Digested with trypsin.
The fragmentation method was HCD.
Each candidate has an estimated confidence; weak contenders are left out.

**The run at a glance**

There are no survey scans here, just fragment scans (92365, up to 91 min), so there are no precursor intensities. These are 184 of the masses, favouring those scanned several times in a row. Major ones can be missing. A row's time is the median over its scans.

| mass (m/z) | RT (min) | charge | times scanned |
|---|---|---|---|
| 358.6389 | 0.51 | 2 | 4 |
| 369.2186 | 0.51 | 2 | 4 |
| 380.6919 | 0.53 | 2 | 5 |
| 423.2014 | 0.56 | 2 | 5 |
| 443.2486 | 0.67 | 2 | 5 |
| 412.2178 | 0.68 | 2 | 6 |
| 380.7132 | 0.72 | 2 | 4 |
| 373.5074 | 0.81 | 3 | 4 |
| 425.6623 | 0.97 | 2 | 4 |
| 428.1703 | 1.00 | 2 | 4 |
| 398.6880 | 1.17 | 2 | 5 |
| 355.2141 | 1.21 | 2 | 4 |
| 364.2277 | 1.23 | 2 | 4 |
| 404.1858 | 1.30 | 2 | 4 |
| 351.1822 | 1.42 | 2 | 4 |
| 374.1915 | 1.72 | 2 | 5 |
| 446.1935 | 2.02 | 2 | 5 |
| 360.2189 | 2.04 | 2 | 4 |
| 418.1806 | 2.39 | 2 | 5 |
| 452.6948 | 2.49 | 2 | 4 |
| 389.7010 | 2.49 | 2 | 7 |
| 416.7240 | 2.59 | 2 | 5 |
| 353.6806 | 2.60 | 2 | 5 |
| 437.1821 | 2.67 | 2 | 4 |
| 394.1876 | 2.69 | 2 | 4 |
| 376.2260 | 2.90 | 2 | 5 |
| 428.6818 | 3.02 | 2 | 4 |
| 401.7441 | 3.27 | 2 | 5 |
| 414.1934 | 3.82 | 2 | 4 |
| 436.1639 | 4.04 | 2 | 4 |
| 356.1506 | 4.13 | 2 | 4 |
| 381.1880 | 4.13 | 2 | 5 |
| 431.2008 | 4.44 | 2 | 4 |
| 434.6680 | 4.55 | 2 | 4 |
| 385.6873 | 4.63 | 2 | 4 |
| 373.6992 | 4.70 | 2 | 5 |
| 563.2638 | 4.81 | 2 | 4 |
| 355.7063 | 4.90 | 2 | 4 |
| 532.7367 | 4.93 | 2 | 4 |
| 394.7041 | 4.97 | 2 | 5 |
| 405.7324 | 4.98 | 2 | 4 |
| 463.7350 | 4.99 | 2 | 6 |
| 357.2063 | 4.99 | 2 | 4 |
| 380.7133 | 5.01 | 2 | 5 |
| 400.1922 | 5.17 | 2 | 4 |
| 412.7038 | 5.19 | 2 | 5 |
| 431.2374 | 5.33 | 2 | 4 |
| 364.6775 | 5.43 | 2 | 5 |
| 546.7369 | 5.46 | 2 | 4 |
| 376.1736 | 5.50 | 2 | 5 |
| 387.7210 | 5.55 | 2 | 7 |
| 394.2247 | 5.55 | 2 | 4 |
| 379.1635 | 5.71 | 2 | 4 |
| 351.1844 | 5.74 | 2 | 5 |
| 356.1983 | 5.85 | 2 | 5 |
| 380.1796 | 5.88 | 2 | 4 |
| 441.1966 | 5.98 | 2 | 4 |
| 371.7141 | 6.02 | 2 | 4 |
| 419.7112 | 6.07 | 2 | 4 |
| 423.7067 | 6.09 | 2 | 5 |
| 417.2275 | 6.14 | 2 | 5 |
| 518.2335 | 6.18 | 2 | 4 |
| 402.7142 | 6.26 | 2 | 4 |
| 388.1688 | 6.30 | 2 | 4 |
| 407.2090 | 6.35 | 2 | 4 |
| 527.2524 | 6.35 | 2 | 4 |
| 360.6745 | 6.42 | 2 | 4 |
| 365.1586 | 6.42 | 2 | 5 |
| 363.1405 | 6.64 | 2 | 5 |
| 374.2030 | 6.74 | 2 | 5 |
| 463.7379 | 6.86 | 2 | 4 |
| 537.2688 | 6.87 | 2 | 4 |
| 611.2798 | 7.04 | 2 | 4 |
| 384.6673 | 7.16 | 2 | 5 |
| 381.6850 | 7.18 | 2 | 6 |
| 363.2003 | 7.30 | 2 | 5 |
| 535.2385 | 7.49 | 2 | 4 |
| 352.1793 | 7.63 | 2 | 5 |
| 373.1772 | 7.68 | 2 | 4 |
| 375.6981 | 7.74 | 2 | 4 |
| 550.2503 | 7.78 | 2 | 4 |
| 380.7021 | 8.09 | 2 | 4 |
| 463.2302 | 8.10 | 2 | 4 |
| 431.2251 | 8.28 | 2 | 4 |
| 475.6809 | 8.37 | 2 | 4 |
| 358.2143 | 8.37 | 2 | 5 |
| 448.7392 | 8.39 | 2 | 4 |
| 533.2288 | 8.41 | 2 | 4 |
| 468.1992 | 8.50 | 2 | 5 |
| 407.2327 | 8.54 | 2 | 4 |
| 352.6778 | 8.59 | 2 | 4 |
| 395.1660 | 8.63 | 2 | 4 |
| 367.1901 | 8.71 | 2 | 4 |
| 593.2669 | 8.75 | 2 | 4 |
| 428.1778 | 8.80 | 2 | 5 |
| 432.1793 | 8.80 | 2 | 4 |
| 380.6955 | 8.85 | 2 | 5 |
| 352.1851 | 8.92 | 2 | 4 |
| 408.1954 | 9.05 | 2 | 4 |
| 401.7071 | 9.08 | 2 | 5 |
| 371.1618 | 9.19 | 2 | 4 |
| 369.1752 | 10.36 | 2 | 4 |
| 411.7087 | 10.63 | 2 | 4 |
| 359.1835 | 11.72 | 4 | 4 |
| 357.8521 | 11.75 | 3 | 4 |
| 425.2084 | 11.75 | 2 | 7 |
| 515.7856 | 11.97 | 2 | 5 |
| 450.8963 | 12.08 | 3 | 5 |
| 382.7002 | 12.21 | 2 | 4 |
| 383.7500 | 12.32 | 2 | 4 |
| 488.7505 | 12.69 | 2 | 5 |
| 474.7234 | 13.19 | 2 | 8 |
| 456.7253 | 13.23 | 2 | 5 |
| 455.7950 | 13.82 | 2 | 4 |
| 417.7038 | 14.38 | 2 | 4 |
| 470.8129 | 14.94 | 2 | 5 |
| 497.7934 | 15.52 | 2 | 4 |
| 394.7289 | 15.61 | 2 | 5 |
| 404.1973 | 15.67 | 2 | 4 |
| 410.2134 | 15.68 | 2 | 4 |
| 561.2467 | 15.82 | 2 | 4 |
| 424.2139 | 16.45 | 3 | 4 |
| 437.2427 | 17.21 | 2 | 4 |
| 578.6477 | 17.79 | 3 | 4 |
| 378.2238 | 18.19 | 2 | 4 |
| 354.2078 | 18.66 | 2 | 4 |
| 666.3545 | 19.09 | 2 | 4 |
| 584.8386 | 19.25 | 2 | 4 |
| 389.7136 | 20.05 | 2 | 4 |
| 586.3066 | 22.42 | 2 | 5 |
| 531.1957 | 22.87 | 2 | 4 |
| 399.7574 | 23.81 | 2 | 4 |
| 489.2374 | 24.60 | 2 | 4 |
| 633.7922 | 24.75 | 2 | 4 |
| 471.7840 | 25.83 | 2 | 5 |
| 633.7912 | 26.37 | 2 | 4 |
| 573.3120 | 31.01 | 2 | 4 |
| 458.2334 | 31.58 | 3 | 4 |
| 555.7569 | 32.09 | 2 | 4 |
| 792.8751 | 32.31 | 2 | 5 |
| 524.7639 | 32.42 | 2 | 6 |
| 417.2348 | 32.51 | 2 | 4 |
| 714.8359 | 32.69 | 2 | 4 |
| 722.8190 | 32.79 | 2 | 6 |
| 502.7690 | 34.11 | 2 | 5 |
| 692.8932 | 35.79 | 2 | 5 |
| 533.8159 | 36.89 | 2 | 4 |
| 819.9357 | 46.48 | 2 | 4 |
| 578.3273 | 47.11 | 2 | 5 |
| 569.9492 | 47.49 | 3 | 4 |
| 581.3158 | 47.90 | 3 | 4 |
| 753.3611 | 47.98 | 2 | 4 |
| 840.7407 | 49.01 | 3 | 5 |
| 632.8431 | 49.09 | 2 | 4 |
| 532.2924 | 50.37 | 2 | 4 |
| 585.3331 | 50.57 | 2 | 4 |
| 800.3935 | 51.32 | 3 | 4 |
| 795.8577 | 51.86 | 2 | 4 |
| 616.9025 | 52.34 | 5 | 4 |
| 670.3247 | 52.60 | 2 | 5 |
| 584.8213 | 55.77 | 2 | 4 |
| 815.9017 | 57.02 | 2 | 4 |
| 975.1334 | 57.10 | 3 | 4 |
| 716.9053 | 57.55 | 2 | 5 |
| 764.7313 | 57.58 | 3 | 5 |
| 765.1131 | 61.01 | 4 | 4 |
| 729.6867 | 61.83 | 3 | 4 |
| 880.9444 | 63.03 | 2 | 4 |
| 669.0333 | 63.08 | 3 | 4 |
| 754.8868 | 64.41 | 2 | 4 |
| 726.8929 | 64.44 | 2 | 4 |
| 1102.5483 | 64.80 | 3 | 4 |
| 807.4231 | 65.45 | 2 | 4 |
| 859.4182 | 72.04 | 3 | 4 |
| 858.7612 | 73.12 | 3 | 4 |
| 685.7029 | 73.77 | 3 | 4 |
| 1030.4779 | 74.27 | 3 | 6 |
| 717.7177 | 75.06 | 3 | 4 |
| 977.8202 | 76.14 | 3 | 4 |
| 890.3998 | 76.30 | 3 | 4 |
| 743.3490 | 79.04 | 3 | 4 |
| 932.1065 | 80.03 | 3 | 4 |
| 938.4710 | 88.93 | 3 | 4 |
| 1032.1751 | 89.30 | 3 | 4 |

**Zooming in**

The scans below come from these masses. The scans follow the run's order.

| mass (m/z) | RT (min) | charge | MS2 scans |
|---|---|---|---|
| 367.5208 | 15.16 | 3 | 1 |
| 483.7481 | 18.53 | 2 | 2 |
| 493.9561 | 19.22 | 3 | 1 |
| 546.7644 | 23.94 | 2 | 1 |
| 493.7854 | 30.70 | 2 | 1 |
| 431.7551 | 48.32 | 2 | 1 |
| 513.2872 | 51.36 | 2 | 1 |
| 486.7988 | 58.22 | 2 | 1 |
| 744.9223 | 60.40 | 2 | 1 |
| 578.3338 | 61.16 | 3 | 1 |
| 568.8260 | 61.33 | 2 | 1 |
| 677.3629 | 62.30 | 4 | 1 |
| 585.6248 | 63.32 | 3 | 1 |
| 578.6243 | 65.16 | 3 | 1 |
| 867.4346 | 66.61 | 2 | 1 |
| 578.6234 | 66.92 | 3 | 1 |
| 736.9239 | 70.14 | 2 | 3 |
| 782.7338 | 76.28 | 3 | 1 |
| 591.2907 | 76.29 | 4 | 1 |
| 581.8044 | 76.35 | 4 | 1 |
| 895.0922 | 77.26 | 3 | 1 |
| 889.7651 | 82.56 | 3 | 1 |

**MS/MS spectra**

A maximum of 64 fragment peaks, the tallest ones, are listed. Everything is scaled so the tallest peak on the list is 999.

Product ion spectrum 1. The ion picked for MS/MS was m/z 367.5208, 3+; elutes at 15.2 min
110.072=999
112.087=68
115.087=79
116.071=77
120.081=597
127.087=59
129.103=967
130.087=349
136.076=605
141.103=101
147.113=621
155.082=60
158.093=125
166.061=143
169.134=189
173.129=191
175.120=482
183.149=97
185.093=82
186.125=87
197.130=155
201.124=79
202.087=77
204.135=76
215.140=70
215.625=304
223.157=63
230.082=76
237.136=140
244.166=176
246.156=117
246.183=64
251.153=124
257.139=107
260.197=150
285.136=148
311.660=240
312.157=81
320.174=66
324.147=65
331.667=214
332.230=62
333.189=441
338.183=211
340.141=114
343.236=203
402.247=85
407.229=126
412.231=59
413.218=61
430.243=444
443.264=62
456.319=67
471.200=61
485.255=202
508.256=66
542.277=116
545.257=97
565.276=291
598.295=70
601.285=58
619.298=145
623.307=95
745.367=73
Assigned peaks: 110.072 is imm(H), 120.081 is imm(F), 175.120 is y(1)+, 430.243 is y(4)+, 333.189 is y(3)+, 215.625 is y(4)++, 338.183 is b(3)+, 485.255 is b(4)+, 173.129 is a(2)+, 158.093 is y(1)-NH3+, 246.156 is y(2)+, 542.277 is b(5)+, 201.124 is b(2)+, 745.367 is y(7)-H2O+, 598.295 is y(6)-H2O+, 112.087 is imm(R-NH3), 320.174 is b(3)-H2O+, 471.200 is internal HFGE, 413.218 is y(4)-NH3+, 412.231 is y(4)-H2O+
Sequence: TVHFGEPSAR (firm)

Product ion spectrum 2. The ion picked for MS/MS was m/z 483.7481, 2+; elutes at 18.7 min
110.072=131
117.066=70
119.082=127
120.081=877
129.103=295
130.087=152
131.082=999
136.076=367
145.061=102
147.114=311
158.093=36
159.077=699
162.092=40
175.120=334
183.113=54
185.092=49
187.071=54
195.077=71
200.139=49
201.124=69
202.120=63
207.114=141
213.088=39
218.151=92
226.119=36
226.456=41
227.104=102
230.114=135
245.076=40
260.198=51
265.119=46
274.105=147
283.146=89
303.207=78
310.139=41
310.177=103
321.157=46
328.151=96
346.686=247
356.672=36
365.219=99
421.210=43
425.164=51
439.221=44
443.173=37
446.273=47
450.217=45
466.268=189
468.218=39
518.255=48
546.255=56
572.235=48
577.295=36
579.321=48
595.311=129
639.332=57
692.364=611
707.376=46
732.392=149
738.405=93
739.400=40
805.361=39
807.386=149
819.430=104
Assigned peaks: nothing assigned
Sequence: unassigned

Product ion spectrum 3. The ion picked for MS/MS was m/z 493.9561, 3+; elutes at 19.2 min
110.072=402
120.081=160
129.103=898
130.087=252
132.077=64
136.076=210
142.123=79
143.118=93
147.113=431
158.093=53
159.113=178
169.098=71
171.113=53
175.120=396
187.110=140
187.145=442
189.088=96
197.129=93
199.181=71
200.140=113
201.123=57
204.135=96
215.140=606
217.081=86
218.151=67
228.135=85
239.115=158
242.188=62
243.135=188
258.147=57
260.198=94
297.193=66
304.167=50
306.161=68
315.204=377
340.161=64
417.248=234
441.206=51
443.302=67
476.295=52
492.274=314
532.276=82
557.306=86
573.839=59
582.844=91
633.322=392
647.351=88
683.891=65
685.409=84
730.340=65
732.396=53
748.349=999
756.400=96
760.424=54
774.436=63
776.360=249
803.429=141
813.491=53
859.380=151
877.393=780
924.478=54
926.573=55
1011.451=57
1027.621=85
Assigned peaks: 129.103 is y(1)-H2O+, 215.140 is b(2)+, 187.145 is a(2)+, 147.113 is y(1)+, 110.072 is imm(H), 315.204 is y(3)+, 130.087 is y(1)-NH3+, 200.140 is y(2)-H2O+, 197.129 is b(2)-H2O+, 582.844 is y(10)++, 1027.621 is y(9)+, 443.302 is y(4)+, 218.151 is y(2)+, 297.193 is y(3)-H2O+, 683.891 is y(12)++, 340.161 is internal TTH, 573.839 is y(10)-H2O++, 201.123 is y(2)-NH3+, 926.573 is y(8)+, 924.478 is b(8)+, 813.491 is y(7)+
Sequence: ITTHTLQELKPAK (firm)

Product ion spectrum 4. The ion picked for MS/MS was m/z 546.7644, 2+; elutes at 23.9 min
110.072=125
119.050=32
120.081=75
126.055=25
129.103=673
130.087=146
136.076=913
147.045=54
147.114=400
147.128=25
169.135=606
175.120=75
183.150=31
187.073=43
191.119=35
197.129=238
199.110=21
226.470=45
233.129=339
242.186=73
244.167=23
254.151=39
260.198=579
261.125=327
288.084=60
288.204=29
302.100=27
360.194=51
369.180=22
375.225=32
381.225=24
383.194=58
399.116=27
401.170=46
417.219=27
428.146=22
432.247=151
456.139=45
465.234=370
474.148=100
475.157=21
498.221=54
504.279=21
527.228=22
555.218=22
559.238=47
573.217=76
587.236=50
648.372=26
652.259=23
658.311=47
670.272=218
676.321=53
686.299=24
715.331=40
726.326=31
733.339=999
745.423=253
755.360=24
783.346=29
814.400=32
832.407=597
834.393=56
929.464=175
Assigned peaks: 733.339 is y(7)+, 136.076 is imm(Y), 129.103 is y(1)-H2O+, 169.135 is internal PV-CO, 832.407 is y(8)+, 260.198 is y(2)+, 147.114 is y(1)+, 465.234 is y(9)++, 233.129 is a(2)+, 261.125 is b(2)+, 197.129 is internal PV, 929.464 is y(9)+, 432.247 is y(4)+, 130.087 is y(1)-NH3+, 242.186 is y(2)-H2O+, 288.084 is internal DGD, 383.194 is internal PVGE, 498.221 is internal PVGED, 676.321 is y(6)+, 360.194 is b(3)+, 658.311 is y(6)-H2O+, 401.170 is internal VGED, 187.073 is internal GE, 715.331 is y(7)-H2O+, 254.151 is internal PVG, 375.225 is y(3)+, 814.400 is y(8)-H2O+, 302.100 is internal GED, 417.219 is b(4)+
Sequence: YPVGEDGDLK (firm)

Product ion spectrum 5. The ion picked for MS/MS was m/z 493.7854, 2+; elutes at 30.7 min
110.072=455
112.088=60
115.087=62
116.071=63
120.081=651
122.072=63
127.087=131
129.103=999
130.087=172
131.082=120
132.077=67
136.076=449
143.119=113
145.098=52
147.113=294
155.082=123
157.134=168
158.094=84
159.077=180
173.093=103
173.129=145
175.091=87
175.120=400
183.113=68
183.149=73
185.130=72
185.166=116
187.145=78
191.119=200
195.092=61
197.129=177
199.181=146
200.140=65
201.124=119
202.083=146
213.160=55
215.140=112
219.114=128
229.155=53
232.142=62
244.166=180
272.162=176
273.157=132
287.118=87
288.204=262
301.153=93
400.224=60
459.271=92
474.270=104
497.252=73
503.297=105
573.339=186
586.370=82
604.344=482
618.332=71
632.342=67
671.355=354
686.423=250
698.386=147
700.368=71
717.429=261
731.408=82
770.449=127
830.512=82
Assigned peaks: 175.120 is y(1)+, 686.423 is y(6)+, 573.339 is y(5)+, 202.083 is b(3)+, 273.157 is a(4)+, 474.270 is y(4)+, 301.153 is b(4)+, 158.094 is y(1)-NH3+, 232.142 is y(2)+, 112.088 is imm(R-NH3)
Sequence: SGGVIVLEGR (good)

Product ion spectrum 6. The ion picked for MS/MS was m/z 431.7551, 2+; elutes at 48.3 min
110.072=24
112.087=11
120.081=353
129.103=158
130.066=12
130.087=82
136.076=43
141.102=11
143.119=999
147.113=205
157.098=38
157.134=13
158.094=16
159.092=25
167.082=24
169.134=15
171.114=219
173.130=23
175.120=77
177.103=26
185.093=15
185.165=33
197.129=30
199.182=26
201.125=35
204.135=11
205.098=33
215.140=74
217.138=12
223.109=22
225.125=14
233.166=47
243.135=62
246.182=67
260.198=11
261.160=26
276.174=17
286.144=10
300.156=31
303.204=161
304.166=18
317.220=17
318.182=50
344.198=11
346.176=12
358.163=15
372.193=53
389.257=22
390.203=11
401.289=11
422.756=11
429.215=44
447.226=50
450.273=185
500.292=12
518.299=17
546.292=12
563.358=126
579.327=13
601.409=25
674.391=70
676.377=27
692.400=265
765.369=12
Assigned peaks: 143.119 is a(2)+, 120.081 is imm(F), 692.400 is y(6)+, 171.114 is b(2)+, 147.113 is y(1)+, 450.273 is y(4)+, 303.204 is y(3)+, 129.103 is y(1)-H2O+, 563.358 is y(5)+, 130.087 is y(1)-NH3+, 215.140 is internal LE-CO, 674.391 is y(6)-H2O+, 246.182 is y(2)+, 243.135 is internal LE, 372.193 is internal ELF-H2O, 318.182 is internal LFG, 447.226 is internal ELFG, 233.166 is internal LF-CO, 157.098 is internal GV, 205.098 is internal FG, 300.156 is b(3)+, 261.160 is internal LF, 177.103 is internal FG-CO, 304.166 is internal FGV, 225.125 is internal LE-H2O, 390.203 is internal ELF, 422.756 is p-H2O++
Sequence: GLELFGVK (tentative); or GLEIFGVK (tentative)

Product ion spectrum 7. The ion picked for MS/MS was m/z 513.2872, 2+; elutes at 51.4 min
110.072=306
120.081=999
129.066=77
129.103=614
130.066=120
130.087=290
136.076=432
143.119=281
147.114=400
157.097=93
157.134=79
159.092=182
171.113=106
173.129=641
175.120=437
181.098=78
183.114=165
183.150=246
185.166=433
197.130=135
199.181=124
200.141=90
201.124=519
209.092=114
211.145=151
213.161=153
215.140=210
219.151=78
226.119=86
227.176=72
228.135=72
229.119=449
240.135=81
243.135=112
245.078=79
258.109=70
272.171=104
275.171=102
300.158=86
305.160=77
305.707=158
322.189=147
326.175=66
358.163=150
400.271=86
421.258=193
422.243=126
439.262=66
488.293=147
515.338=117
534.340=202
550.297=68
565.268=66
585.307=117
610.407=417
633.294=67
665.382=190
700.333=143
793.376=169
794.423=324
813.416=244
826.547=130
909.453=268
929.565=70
Assigned peaks: 120.081 is imm(F), 129.103 is y(1)-H2O+, 201.124 is y(2)-NH3+, 185.166 is a(2)+, 136.076 is imm(Y), 147.114 is y(1)+, 130.087 is y(1)-NH3+, 813.416 is y(7)+, 213.161 is b(2)+, 700.333 is y(6)+, 422.243 is y(4)+, 585.307 is y(5)+, 275.171 is y(3)+, 200.141 is y(2)-H2O+
Sequence: VLLDYFGAK (firm)

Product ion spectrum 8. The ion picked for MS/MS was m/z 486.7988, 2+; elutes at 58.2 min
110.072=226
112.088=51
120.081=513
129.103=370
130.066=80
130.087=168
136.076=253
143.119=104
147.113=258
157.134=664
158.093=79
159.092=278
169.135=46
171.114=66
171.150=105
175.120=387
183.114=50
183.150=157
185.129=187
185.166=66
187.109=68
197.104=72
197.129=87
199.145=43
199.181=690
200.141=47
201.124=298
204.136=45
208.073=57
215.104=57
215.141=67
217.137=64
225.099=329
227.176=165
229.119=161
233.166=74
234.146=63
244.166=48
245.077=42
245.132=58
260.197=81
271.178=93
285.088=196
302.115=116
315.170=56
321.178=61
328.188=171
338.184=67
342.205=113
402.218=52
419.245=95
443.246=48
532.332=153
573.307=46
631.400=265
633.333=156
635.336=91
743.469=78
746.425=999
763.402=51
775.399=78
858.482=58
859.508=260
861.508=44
Assigned peaks: 746.425 is y(6)+, 199.181 is a(2)+, 175.120 is y(1)+, 631.400 is y(5)+, 859.508 is y(7)+, 328.188 is internal IDV, 227.176 is b(2)+, 532.332 is y(4)+, 342.205 is b(3)+, 419.245 is y(3)+, 271.178 is y(2)-NH3+, 158.093 is y(1)-NH3+, 402.218 is y(3)-NH3+, 112.088 is imm(R-NH3)
Sequence: IIDVLMLR (firm)

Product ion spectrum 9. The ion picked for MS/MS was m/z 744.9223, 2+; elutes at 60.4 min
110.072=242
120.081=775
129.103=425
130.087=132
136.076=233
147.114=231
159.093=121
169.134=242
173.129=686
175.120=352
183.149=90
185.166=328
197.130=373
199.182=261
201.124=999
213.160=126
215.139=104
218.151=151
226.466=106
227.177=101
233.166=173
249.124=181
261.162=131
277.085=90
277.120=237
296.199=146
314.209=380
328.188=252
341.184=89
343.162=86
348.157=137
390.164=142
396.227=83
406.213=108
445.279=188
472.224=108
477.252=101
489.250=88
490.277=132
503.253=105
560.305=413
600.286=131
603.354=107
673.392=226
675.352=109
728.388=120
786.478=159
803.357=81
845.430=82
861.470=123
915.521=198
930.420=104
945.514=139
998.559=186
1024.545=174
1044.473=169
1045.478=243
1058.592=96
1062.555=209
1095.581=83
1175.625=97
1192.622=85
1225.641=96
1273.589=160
Assigned peaks: 201.124 is b(2)+, 173.129 is a(2)+, 129.103 is y(1)-H2O+, 560.305 is y(5)+, 314.209 is b(3)+, 147.114 is y(1)+, 673.392 is y(6)+, 1062.555 is y(9)+, 915.521 is y(8)+, 998.559 is y(9)-CH4SO+, 786.478 is y(7)+, 218.151 is y(2)+, 296.199 is b(3)-H2O+, 130.087 is y(1)-NH3+, 503.253 is internal LIM(ox)E, 343.162 is internal IND
Sequence: TVLIM(ox)ELINDIAK (firm)

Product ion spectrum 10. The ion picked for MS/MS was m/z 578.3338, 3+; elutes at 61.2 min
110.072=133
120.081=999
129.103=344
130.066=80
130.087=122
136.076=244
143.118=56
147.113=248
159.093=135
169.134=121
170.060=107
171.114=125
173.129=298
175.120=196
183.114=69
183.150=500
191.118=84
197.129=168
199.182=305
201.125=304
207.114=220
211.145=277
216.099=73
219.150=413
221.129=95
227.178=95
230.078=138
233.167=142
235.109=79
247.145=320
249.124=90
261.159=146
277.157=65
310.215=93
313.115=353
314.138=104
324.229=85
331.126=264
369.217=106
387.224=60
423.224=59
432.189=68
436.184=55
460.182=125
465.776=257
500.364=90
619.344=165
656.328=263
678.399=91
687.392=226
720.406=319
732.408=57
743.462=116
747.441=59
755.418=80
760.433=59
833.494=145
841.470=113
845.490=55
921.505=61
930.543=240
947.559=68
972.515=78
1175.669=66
Assigned peaks: 120.081 is imm(F), 219.150 is a(2)+, 129.103 is y(1)-H2O+, 247.145 is b(2)+, 147.113 is y(1)+, 687.392 is y(12)++, 619.344 is y(5)+, 130.087 is y(1)-NH3+, 314.138 is internal PTD, 130.066 is y(2)-NH3++, 947.559 is y(8)+, 1175.669 is y(10)+, 423.224 is y(3)+, 747.441 is y(6)+
Sequence: VFIPTDLSLKPVFEK (firm)

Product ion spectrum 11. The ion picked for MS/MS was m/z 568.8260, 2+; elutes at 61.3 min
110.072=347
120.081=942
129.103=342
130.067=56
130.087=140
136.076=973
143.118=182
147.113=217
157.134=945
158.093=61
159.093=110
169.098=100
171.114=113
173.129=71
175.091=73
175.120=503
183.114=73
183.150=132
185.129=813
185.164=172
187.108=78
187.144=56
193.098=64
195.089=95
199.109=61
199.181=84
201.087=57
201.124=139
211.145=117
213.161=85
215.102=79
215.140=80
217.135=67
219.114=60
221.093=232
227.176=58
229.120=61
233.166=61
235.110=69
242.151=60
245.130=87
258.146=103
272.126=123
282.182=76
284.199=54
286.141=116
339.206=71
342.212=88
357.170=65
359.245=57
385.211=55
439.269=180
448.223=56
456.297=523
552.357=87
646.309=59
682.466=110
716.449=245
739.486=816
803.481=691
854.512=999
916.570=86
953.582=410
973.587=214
Assigned peaks: 136.076 is imm(Y), 120.081 is imm(F), 803.481 is y(7)+, 175.120 is y(1)+, 716.449 is y(6)+, 221.093 is b(2)+, 973.587 is y(9)+, 258.146 is internal GIS, 342.212 is y(3)-NH3+, 552.357 is y(5)-NH3+, 916.570 is y(8)+, 193.098 is a(2)+, 158.093 is y(1)-NH3+, 359.245 is y(3)+
Sequence: YGISFPILAR (good)

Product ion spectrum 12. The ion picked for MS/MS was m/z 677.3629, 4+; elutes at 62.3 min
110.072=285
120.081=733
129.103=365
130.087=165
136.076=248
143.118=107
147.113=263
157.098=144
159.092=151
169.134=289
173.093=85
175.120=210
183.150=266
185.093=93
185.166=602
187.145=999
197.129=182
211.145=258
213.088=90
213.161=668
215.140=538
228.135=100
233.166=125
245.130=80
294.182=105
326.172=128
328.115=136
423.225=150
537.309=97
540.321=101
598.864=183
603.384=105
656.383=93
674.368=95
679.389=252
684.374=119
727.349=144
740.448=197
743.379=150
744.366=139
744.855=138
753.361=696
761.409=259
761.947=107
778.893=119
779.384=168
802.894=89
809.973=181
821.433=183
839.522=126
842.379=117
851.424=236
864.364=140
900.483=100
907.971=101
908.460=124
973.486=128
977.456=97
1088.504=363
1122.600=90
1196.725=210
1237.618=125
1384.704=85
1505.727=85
Assigned peaks: 120.081 is imm(F), 1088.504 is b(10)+, 110.072 is imm(H), 761.409 is b(7)+, 1196.725 is y(10)+, 175.120 is y(1)+, 740.448 is y(6)+, 598.864 is y(10)++, 809.973 is y(14)++, 743.379 is b(7)-H2O+, 423.225 is internal DPPL, 744.366 is b(7)-NH3+, 328.115 is internal PDD, 326.172 is internal PLD, 973.486 is b(9)+, 839.522 is y(7)+, 603.384 is y(5)+, 540.321 is y(14)+++, 674.368 is b(6)+, 656.383 is y(11)++
Sequence: SSFRPVSPDDPPLDPFLVHTLTIR (good)

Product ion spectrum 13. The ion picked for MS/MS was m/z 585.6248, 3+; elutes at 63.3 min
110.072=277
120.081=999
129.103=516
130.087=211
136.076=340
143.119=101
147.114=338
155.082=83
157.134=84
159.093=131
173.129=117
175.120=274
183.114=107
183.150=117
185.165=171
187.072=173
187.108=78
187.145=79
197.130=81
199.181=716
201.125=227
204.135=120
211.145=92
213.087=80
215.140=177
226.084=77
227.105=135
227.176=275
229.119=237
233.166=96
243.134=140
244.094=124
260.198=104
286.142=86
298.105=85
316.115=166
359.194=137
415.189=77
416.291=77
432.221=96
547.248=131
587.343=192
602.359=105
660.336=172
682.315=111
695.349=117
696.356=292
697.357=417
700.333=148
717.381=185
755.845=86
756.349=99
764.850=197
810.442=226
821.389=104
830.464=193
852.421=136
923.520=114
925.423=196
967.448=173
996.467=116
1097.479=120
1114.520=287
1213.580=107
Assigned peaks: nothing assigned
Sequence: unassigned

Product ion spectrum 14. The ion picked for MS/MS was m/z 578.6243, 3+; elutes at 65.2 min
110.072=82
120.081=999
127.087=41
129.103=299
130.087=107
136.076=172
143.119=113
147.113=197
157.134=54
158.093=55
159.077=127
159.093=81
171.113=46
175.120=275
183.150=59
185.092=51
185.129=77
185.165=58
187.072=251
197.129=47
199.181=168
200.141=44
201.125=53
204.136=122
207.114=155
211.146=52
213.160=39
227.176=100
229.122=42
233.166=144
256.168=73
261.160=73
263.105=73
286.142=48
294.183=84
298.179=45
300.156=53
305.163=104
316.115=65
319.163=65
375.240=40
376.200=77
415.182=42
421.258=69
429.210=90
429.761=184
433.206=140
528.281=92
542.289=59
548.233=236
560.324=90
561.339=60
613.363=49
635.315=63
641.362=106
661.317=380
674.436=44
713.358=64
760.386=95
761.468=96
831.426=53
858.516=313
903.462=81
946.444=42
Assigned peaks: 120.081 is imm(F), 661.317 is y(6)+, 129.103 is y(1)-H2O+, 187.072 is internal EG, 548.233 is y(5)+, 147.113 is y(1)+, 199.181 is a(2)+, 433.206 is y(4)+, 159.077 is internal EG-CO, 204.136 is y(2)+, 143.119 is internal AV-CO, 130.087 is y(1)-NH3+, 227.176 is b(2)+, 760.386 is y(7)+, 263.105 is internal FD, 316.115 is internal EGE, 319.163 is y(3)+, 542.289 is b(5)+, 185.165 is internal VL-CO, 300.156 is internal LEG, 831.426 is y(8)+, 286.142 is internal GEV, 171.113 is internal AV, 946.444 is y(9)+, 415.182 is internal EGEV, 213.160 is internal VL
Sequence: ILEGEVFDAVLDNN(deam)GK (firm)

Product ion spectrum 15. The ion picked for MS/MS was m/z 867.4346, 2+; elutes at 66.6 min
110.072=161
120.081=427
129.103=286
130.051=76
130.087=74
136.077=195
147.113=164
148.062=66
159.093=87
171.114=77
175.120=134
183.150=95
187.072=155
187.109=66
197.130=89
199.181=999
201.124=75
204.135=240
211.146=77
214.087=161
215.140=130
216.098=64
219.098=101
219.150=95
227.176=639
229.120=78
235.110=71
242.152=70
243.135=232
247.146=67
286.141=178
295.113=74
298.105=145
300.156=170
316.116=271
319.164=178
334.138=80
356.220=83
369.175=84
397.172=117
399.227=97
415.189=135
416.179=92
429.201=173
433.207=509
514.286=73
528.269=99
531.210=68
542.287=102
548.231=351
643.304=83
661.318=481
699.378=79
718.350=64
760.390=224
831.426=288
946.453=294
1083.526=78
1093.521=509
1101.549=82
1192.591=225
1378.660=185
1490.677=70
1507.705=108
The same neutral mass as scan 14, in a different charge state. Shared peaks include scan 14's y(2)+, y(3)+, y(4)+, y(5)+, y(6)+, y(7)+, y(8)+ and y(9)+.
Assigned peaks: 199.181 is a(2)+, 227.176 is b(2)+, 433.207 is y(4)+, 1093.521 is y(10)+, 661.318 is y(6)+, 120.081 is imm(F), 548.231 is y(5)+, 946.453 is y(9)+, 831.426 is y(8)+, 129.103 is y(1)-H2O+, 316.116 is internal EGE, 204.135 is y(2)+, 243.135 is internal LE, 1192.591 is y(11)+, 760.390 is y(7)+, 1378.660 is y(13)+, 286.141 is internal GEV, 319.164 is y(3)+, 429.201 is internal LEGE, 300.156 is internal LEG, 147.113 is y(1)+, 187.072 is internal EG, 298.105 is internal EGE-H2O, 215.140 is internal LE-CO, 1507.705 is y(14)+, 542.287 is b(5)+, 399.227 is internal DAVL, 219.150 is internal VF-CO, 416.179 is y(4)-NH3+, 643.304 is y(6)-H2O+, 356.220 is b(3)+, 229.120 is internal EV, 171.114 is internal AV, 201.124 is internal EV-CO, 130.087 is y(1)-NH3+, 1490.677 is y(14)-NH3+, 531.210 is y(5)-NH3+, 247.146 is internal VF, 187.109 is y(2)-NH3+
Sequence: ILEGEVFDAVLDNN(deam)GK (firm)

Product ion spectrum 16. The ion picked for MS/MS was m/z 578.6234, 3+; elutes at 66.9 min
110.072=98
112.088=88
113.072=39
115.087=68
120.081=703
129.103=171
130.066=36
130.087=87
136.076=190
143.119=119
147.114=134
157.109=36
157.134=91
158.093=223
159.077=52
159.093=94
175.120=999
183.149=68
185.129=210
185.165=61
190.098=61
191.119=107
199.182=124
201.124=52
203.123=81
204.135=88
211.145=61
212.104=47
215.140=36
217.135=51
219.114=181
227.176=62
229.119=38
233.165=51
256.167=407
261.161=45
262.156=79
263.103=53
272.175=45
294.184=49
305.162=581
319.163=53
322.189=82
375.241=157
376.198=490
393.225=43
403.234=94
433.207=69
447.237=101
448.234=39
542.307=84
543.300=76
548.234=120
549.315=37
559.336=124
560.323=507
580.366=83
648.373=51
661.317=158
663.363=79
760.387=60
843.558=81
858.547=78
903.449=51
The same precursor as scan 14, but 2 min later. Shared peaks include that scan's b(2)+, y(1)+, y(2)+, y(3)+, y(4)+, y(5)+, y(6)+ and y(7)+.
Assigned peaks: 120.081 is imm(F), 129.103 is y(1)-H2O+, 661.317 is y(6)+, 147.114 is y(1)+, 199.182 is a(2)+, 548.234 is y(5)+, 204.135 is y(2)+, 130.087 is y(1)-NH3+, 433.207 is y(4)+, 227.176 is b(2)+, 760.387 is y(7)+, 319.163 is y(3)+, 903.449 is b(8)+
Sequence: ILEGEVFDAVLDNN(deam)GK (firm)

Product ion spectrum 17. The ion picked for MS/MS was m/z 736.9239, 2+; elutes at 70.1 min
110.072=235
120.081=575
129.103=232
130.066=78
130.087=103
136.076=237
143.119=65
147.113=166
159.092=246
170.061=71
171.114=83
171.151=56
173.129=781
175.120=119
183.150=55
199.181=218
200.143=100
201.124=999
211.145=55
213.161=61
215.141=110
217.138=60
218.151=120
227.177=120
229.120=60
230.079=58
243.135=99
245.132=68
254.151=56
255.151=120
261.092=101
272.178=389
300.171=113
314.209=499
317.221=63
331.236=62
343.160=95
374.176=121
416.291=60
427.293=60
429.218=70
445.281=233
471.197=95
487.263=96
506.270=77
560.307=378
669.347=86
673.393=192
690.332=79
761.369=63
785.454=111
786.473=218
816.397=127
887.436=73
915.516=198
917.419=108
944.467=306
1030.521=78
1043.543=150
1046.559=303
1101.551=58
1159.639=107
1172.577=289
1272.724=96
Compared with scan 9, the neutral mass is about 16.00 Da lighter. The peaks in common include that scan's b(2)+, b(3)+, y(1)+, y(2)+, y(5)+, y(6)+, y(7)+ and y(8)+. Shifted by that mass: that scan's y(9)+ to 1046.559.
Assigned peaks: 201.124 is b(2)+, 173.129 is a(2)+, 314.209 is b(3)+, 560.307 is y(5)+, 1046.559 is y(9)+, 129.103 is y(1)-H2O+, 199.181 is internal LI-CO, 786.473 is y(7)+, 915.516 is y(8)+, 673.393 is y(6)+, 147.113 is y(1)+, 374.176 is internal IME, 227.177 is internal LI, 218.151 is y(2)+, 215.141 is internal EL-CO, 1159.639 is y(10)+, 130.087 is y(1)-NH3+, 261.092 is internal ME, 243.135 is internal EL, 487.263 is internal LIME, 1272.724 is y(11)+, 343.160 is internal IND, 245.132 is internal IM, 331.236 is y(3)+, 213.161 is internal VL, 217.138 is internal IM-CO, 427.293 is b(4)+, 229.120 is internal DI, 230.079 is internal ND
Sequence: TVLIMELINDIAK (firm)

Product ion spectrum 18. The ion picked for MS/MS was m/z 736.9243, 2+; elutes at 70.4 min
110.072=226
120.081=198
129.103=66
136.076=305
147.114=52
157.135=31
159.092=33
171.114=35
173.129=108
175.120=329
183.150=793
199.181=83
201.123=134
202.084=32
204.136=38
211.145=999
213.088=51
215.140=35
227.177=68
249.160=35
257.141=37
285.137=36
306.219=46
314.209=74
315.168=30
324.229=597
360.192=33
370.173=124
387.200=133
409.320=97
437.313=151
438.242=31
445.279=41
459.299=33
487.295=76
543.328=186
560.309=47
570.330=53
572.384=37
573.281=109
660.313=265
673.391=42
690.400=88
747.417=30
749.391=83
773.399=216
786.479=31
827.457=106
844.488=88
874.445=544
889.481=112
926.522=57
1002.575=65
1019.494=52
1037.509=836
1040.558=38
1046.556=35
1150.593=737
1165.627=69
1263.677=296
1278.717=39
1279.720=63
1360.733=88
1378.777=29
The same precursor as scan 17 and at about the same time. Recurring here: that scan's b(2)+, b(3)+, y(1)+, y(5)+, y(6)+, y(7)+ and y(9)+.
Assigned peaks: 201.123 is b(2)+, 173.129 is a(2)+, 314.209 is b(3)+, 129.103 is y(1)-H2O+, 147.114 is y(1)+, 560.309 is y(5)+, 673.391 is y(6)+, 1046.556 is y(9)+, 786.479 is y(7)+
Sequence: TVLIMELINDIAK (good)
Probably mixed in: LRLDYLDLYLVHFPVATR (3+), giving 175.120 is y(1)+, 543.328 is y(5)+, 690.400 is y(6)+, 827.457 is y(7)+, 889.481 is b(7)+, 926.522 is y(8)+, 1165.627 is b(9)+, 1278.717 is b(10)+

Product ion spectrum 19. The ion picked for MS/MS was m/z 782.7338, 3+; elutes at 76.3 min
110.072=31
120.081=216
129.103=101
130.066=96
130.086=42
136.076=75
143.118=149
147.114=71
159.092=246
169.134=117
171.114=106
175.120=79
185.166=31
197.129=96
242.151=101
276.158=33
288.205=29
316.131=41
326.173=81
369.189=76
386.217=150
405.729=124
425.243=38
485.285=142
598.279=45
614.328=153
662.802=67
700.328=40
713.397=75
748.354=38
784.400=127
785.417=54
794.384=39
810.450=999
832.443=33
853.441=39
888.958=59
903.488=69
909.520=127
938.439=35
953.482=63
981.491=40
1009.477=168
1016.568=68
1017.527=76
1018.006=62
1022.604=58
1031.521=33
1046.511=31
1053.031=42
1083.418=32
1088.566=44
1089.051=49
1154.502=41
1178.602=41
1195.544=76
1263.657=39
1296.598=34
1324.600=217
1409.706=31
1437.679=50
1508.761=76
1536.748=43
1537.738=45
Assigned peaks: nothing assigned
Sequence: none found

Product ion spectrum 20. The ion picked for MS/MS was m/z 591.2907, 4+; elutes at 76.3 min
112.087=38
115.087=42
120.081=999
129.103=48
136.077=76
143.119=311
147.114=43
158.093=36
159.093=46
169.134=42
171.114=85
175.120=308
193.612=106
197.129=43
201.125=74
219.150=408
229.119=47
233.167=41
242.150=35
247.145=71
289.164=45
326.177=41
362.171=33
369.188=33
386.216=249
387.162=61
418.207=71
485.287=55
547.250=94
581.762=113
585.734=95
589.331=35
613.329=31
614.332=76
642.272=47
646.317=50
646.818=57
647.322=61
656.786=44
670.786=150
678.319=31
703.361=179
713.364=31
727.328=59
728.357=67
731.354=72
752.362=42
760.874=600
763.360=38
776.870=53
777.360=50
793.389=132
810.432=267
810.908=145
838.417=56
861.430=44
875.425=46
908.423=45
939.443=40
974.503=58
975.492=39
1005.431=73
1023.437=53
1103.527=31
Assigned peaks: 120.081 is imm(F), 143.119 is a(2)+, 175.120 is y(1)+, 386.216 is y(4)+, 193.612 is y(4)++, 171.114 is b(2)+, 614.332 is y(6)+, 201.125 is internal VE-CO, 485.287 is y(5)+, 229.119 is internal VE, 159.093 is imm(W), 289.164 is y(3)+, 861.430 is y(16)++, 197.129 is internal VP, 169.134 is internal VP-CO, 752.362 is b(9)-NH3+, 112.087 is imm(R-NH3), 158.093 is y(1)-NH3+, 242.150 is b(3)+, 369.188 is y(4)-NH3+
Sequence: GIAAQEAGAFAWEIVPVEVPGGR, carrying a calcium ion in place of two protons (+37.947 Da) at an undetermined site (tentative)

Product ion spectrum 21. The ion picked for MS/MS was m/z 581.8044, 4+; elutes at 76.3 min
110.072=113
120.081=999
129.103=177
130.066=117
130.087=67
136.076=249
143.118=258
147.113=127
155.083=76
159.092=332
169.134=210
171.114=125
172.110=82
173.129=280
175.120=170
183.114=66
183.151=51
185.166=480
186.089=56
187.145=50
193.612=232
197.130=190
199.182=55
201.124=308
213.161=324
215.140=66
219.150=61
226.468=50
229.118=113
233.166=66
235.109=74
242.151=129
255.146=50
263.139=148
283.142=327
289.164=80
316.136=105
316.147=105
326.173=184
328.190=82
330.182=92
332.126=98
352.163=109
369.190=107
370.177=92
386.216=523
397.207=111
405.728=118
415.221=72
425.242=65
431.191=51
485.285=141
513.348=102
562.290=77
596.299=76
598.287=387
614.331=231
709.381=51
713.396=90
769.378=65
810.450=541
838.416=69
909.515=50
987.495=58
Assigned peaks: 120.081 is imm(F), 810.450 is y(8)+, 386.216 is y(4)+, 185.166 is internal IV-CO, 159.092 is imm(W), 213.161 is internal IV, 201.124 is internal VE-CO, 143.118 is a(2)+, 193.612 is y(4)++, 614.331 is y(6)+, 169.134 is internal VP-CO, 197.130 is internal VP, 326.173 is internal PVE, 175.120 is y(1)+, 485.285 is y(5)+, 242.151 is b(3)+, 171.114 is b(2)+, 405.728 is y(8)++, 229.118 is internal VE, 369.190 is y(4)-NH3+, 713.396 is y(7)+, 328.190 is internal VEV, 289.164 is y(3)+, 155.083 is internal PG, 425.242 is internal VPVE, 987.495 is b(11)+, 909.515 is y(9)+
Sequence: GIAAQEAGAFAWEIVPVEVPGGR (firm)

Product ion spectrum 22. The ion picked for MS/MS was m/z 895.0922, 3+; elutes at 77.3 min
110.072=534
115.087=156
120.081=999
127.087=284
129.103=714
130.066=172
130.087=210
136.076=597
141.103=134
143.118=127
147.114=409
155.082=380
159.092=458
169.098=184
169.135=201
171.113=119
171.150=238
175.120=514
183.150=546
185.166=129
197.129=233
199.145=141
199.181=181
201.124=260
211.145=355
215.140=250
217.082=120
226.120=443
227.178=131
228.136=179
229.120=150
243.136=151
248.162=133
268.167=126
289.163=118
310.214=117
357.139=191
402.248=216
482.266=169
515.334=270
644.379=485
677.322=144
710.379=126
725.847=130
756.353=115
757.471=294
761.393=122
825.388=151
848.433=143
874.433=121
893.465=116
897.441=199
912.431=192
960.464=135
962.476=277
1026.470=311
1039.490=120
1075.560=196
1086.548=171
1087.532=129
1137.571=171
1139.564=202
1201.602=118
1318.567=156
Assigned peaks: 120.081 is imm(F), 175.120 is y(1)+, 1026.470 is y(9)+, 962.476 is y(9)-CH4SO+, 201.124 is a(2)+, 1139.564 is y(10)+, 1075.560 is y(10)-CH4SO+, 912.431 is y(8)+, 228.136 is internal GVA, 1318.567 is b(12)+, 825.388 is y(7)+, 229.120 is b(2)+, 848.433 is y(8)-CH4SO+, 710.379 is y(6)+, 756.353 is b(7)+
Sequence: VENQEGVANFDDILLNSDAFM(ox)VAR (good)

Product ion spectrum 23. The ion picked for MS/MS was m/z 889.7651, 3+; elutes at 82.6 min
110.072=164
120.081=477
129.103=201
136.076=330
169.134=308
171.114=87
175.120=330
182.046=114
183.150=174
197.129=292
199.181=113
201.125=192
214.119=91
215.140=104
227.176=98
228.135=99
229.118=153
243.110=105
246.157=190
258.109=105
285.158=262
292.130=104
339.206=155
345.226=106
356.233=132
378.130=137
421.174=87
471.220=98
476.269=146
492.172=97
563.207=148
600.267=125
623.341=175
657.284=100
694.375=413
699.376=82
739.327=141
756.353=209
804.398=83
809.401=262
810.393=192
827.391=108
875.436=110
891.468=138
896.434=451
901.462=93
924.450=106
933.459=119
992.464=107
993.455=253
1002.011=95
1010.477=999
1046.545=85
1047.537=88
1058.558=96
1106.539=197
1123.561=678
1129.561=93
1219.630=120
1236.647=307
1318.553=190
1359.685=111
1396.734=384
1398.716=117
Against scan 22, this peptide measures about 15.98 Da lighter. Recurring here: that scan's b(2)+, b(7)+, b(12)+ and y(1)+. Shifted by that mass: scan 22's y(7)+ to 809.401, y(8)+ to 896.434, y(9)+ to 1010.477, y(10)+ to 1123.561.
Assigned peaks: 1010.477 is y(9)+, 1123.561 is y(10)+, 120.081 is imm(F), 896.434 is y(8)+, 694.375 is y(6)+, 175.120 is y(1)+, 1236.647 is y(11)+, 285.158 is internal VAN, 809.401 is y(7)+, 993.455 is y(9)-NH3+, 756.353 is b(7)+, 1106.539 is y(10)-NH3+, 201.125 is a(2)+, 246.157 is y(2)+, 1318.553 is b(12)+, 623.341 is y(5)+, 229.118 is b(2)+, 476.269 is y(4)+, 739.327 is b(7)-NH3+, 378.130 is internal FDD, 600.267 is b(5)+, 1219.630 is y(11)-NH3+, 199.181 is internal IL-CO, 827.391 is b(8)+, 992.464 is y(9)-H2O+, 345.226 is y(3)+, 243.110 is internal NQ, 258.109 is internal QE, 657.284 is b(6)+, 228.135 is internal LN, 227.176 is internal IL, 471.220 is b(4)+, 492.172 is internal NFDD, 421.174 is internal SDAF, 171.114 is internal VA
Sequence: VENQEGVANFDDILLNSDAFMVAR (firm)

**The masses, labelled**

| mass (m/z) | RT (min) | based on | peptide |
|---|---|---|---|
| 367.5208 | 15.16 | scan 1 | TVHFGEPSAR |
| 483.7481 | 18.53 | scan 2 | not assigned |
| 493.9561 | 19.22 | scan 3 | ITTHTLQELKPAK |
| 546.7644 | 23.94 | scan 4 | YPVGEDGDLK |
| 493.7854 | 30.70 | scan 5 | SGGVIVLEGR |
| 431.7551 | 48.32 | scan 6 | GLELFGVK (I or L uncertain) |
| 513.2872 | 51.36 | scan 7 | VLLDYFGAK |
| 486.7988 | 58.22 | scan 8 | IIDVLMLR |
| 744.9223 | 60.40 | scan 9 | TVLIM(ox)ELINDIAK |
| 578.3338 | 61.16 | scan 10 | VFIPTDLSLKPVFEK |
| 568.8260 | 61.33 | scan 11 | YGISFPILAR |
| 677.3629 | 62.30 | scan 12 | SSFRPVSPDDPPLDPFLVHTLTIR |
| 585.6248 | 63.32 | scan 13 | not assigned |
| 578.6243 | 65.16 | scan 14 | ILEGEVFDAVLDNN(deam)GK |
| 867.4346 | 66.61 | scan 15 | ILEGEVFDAVLDNN(deam)GK |
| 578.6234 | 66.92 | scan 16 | ILEGEVFDAVLDNN(deam)GK |
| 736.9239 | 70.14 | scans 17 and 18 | TVLIMELINDIAK |
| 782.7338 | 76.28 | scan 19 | not assigned |
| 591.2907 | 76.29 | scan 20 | GIAAQEAGAFAWEIVPVEVPGGR, carrying a calcium ion in place of two protons (+37.947 Da) at an undetermined site (only a guess) |
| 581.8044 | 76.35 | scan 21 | GIAAQEAGAFAWEIVPVEVPGGR |
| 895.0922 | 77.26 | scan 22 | VENQEGVANFDDILLNSDAFM(ox)VAR |
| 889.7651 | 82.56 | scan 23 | VENQEGVANFDDILLNSDAFMVAR |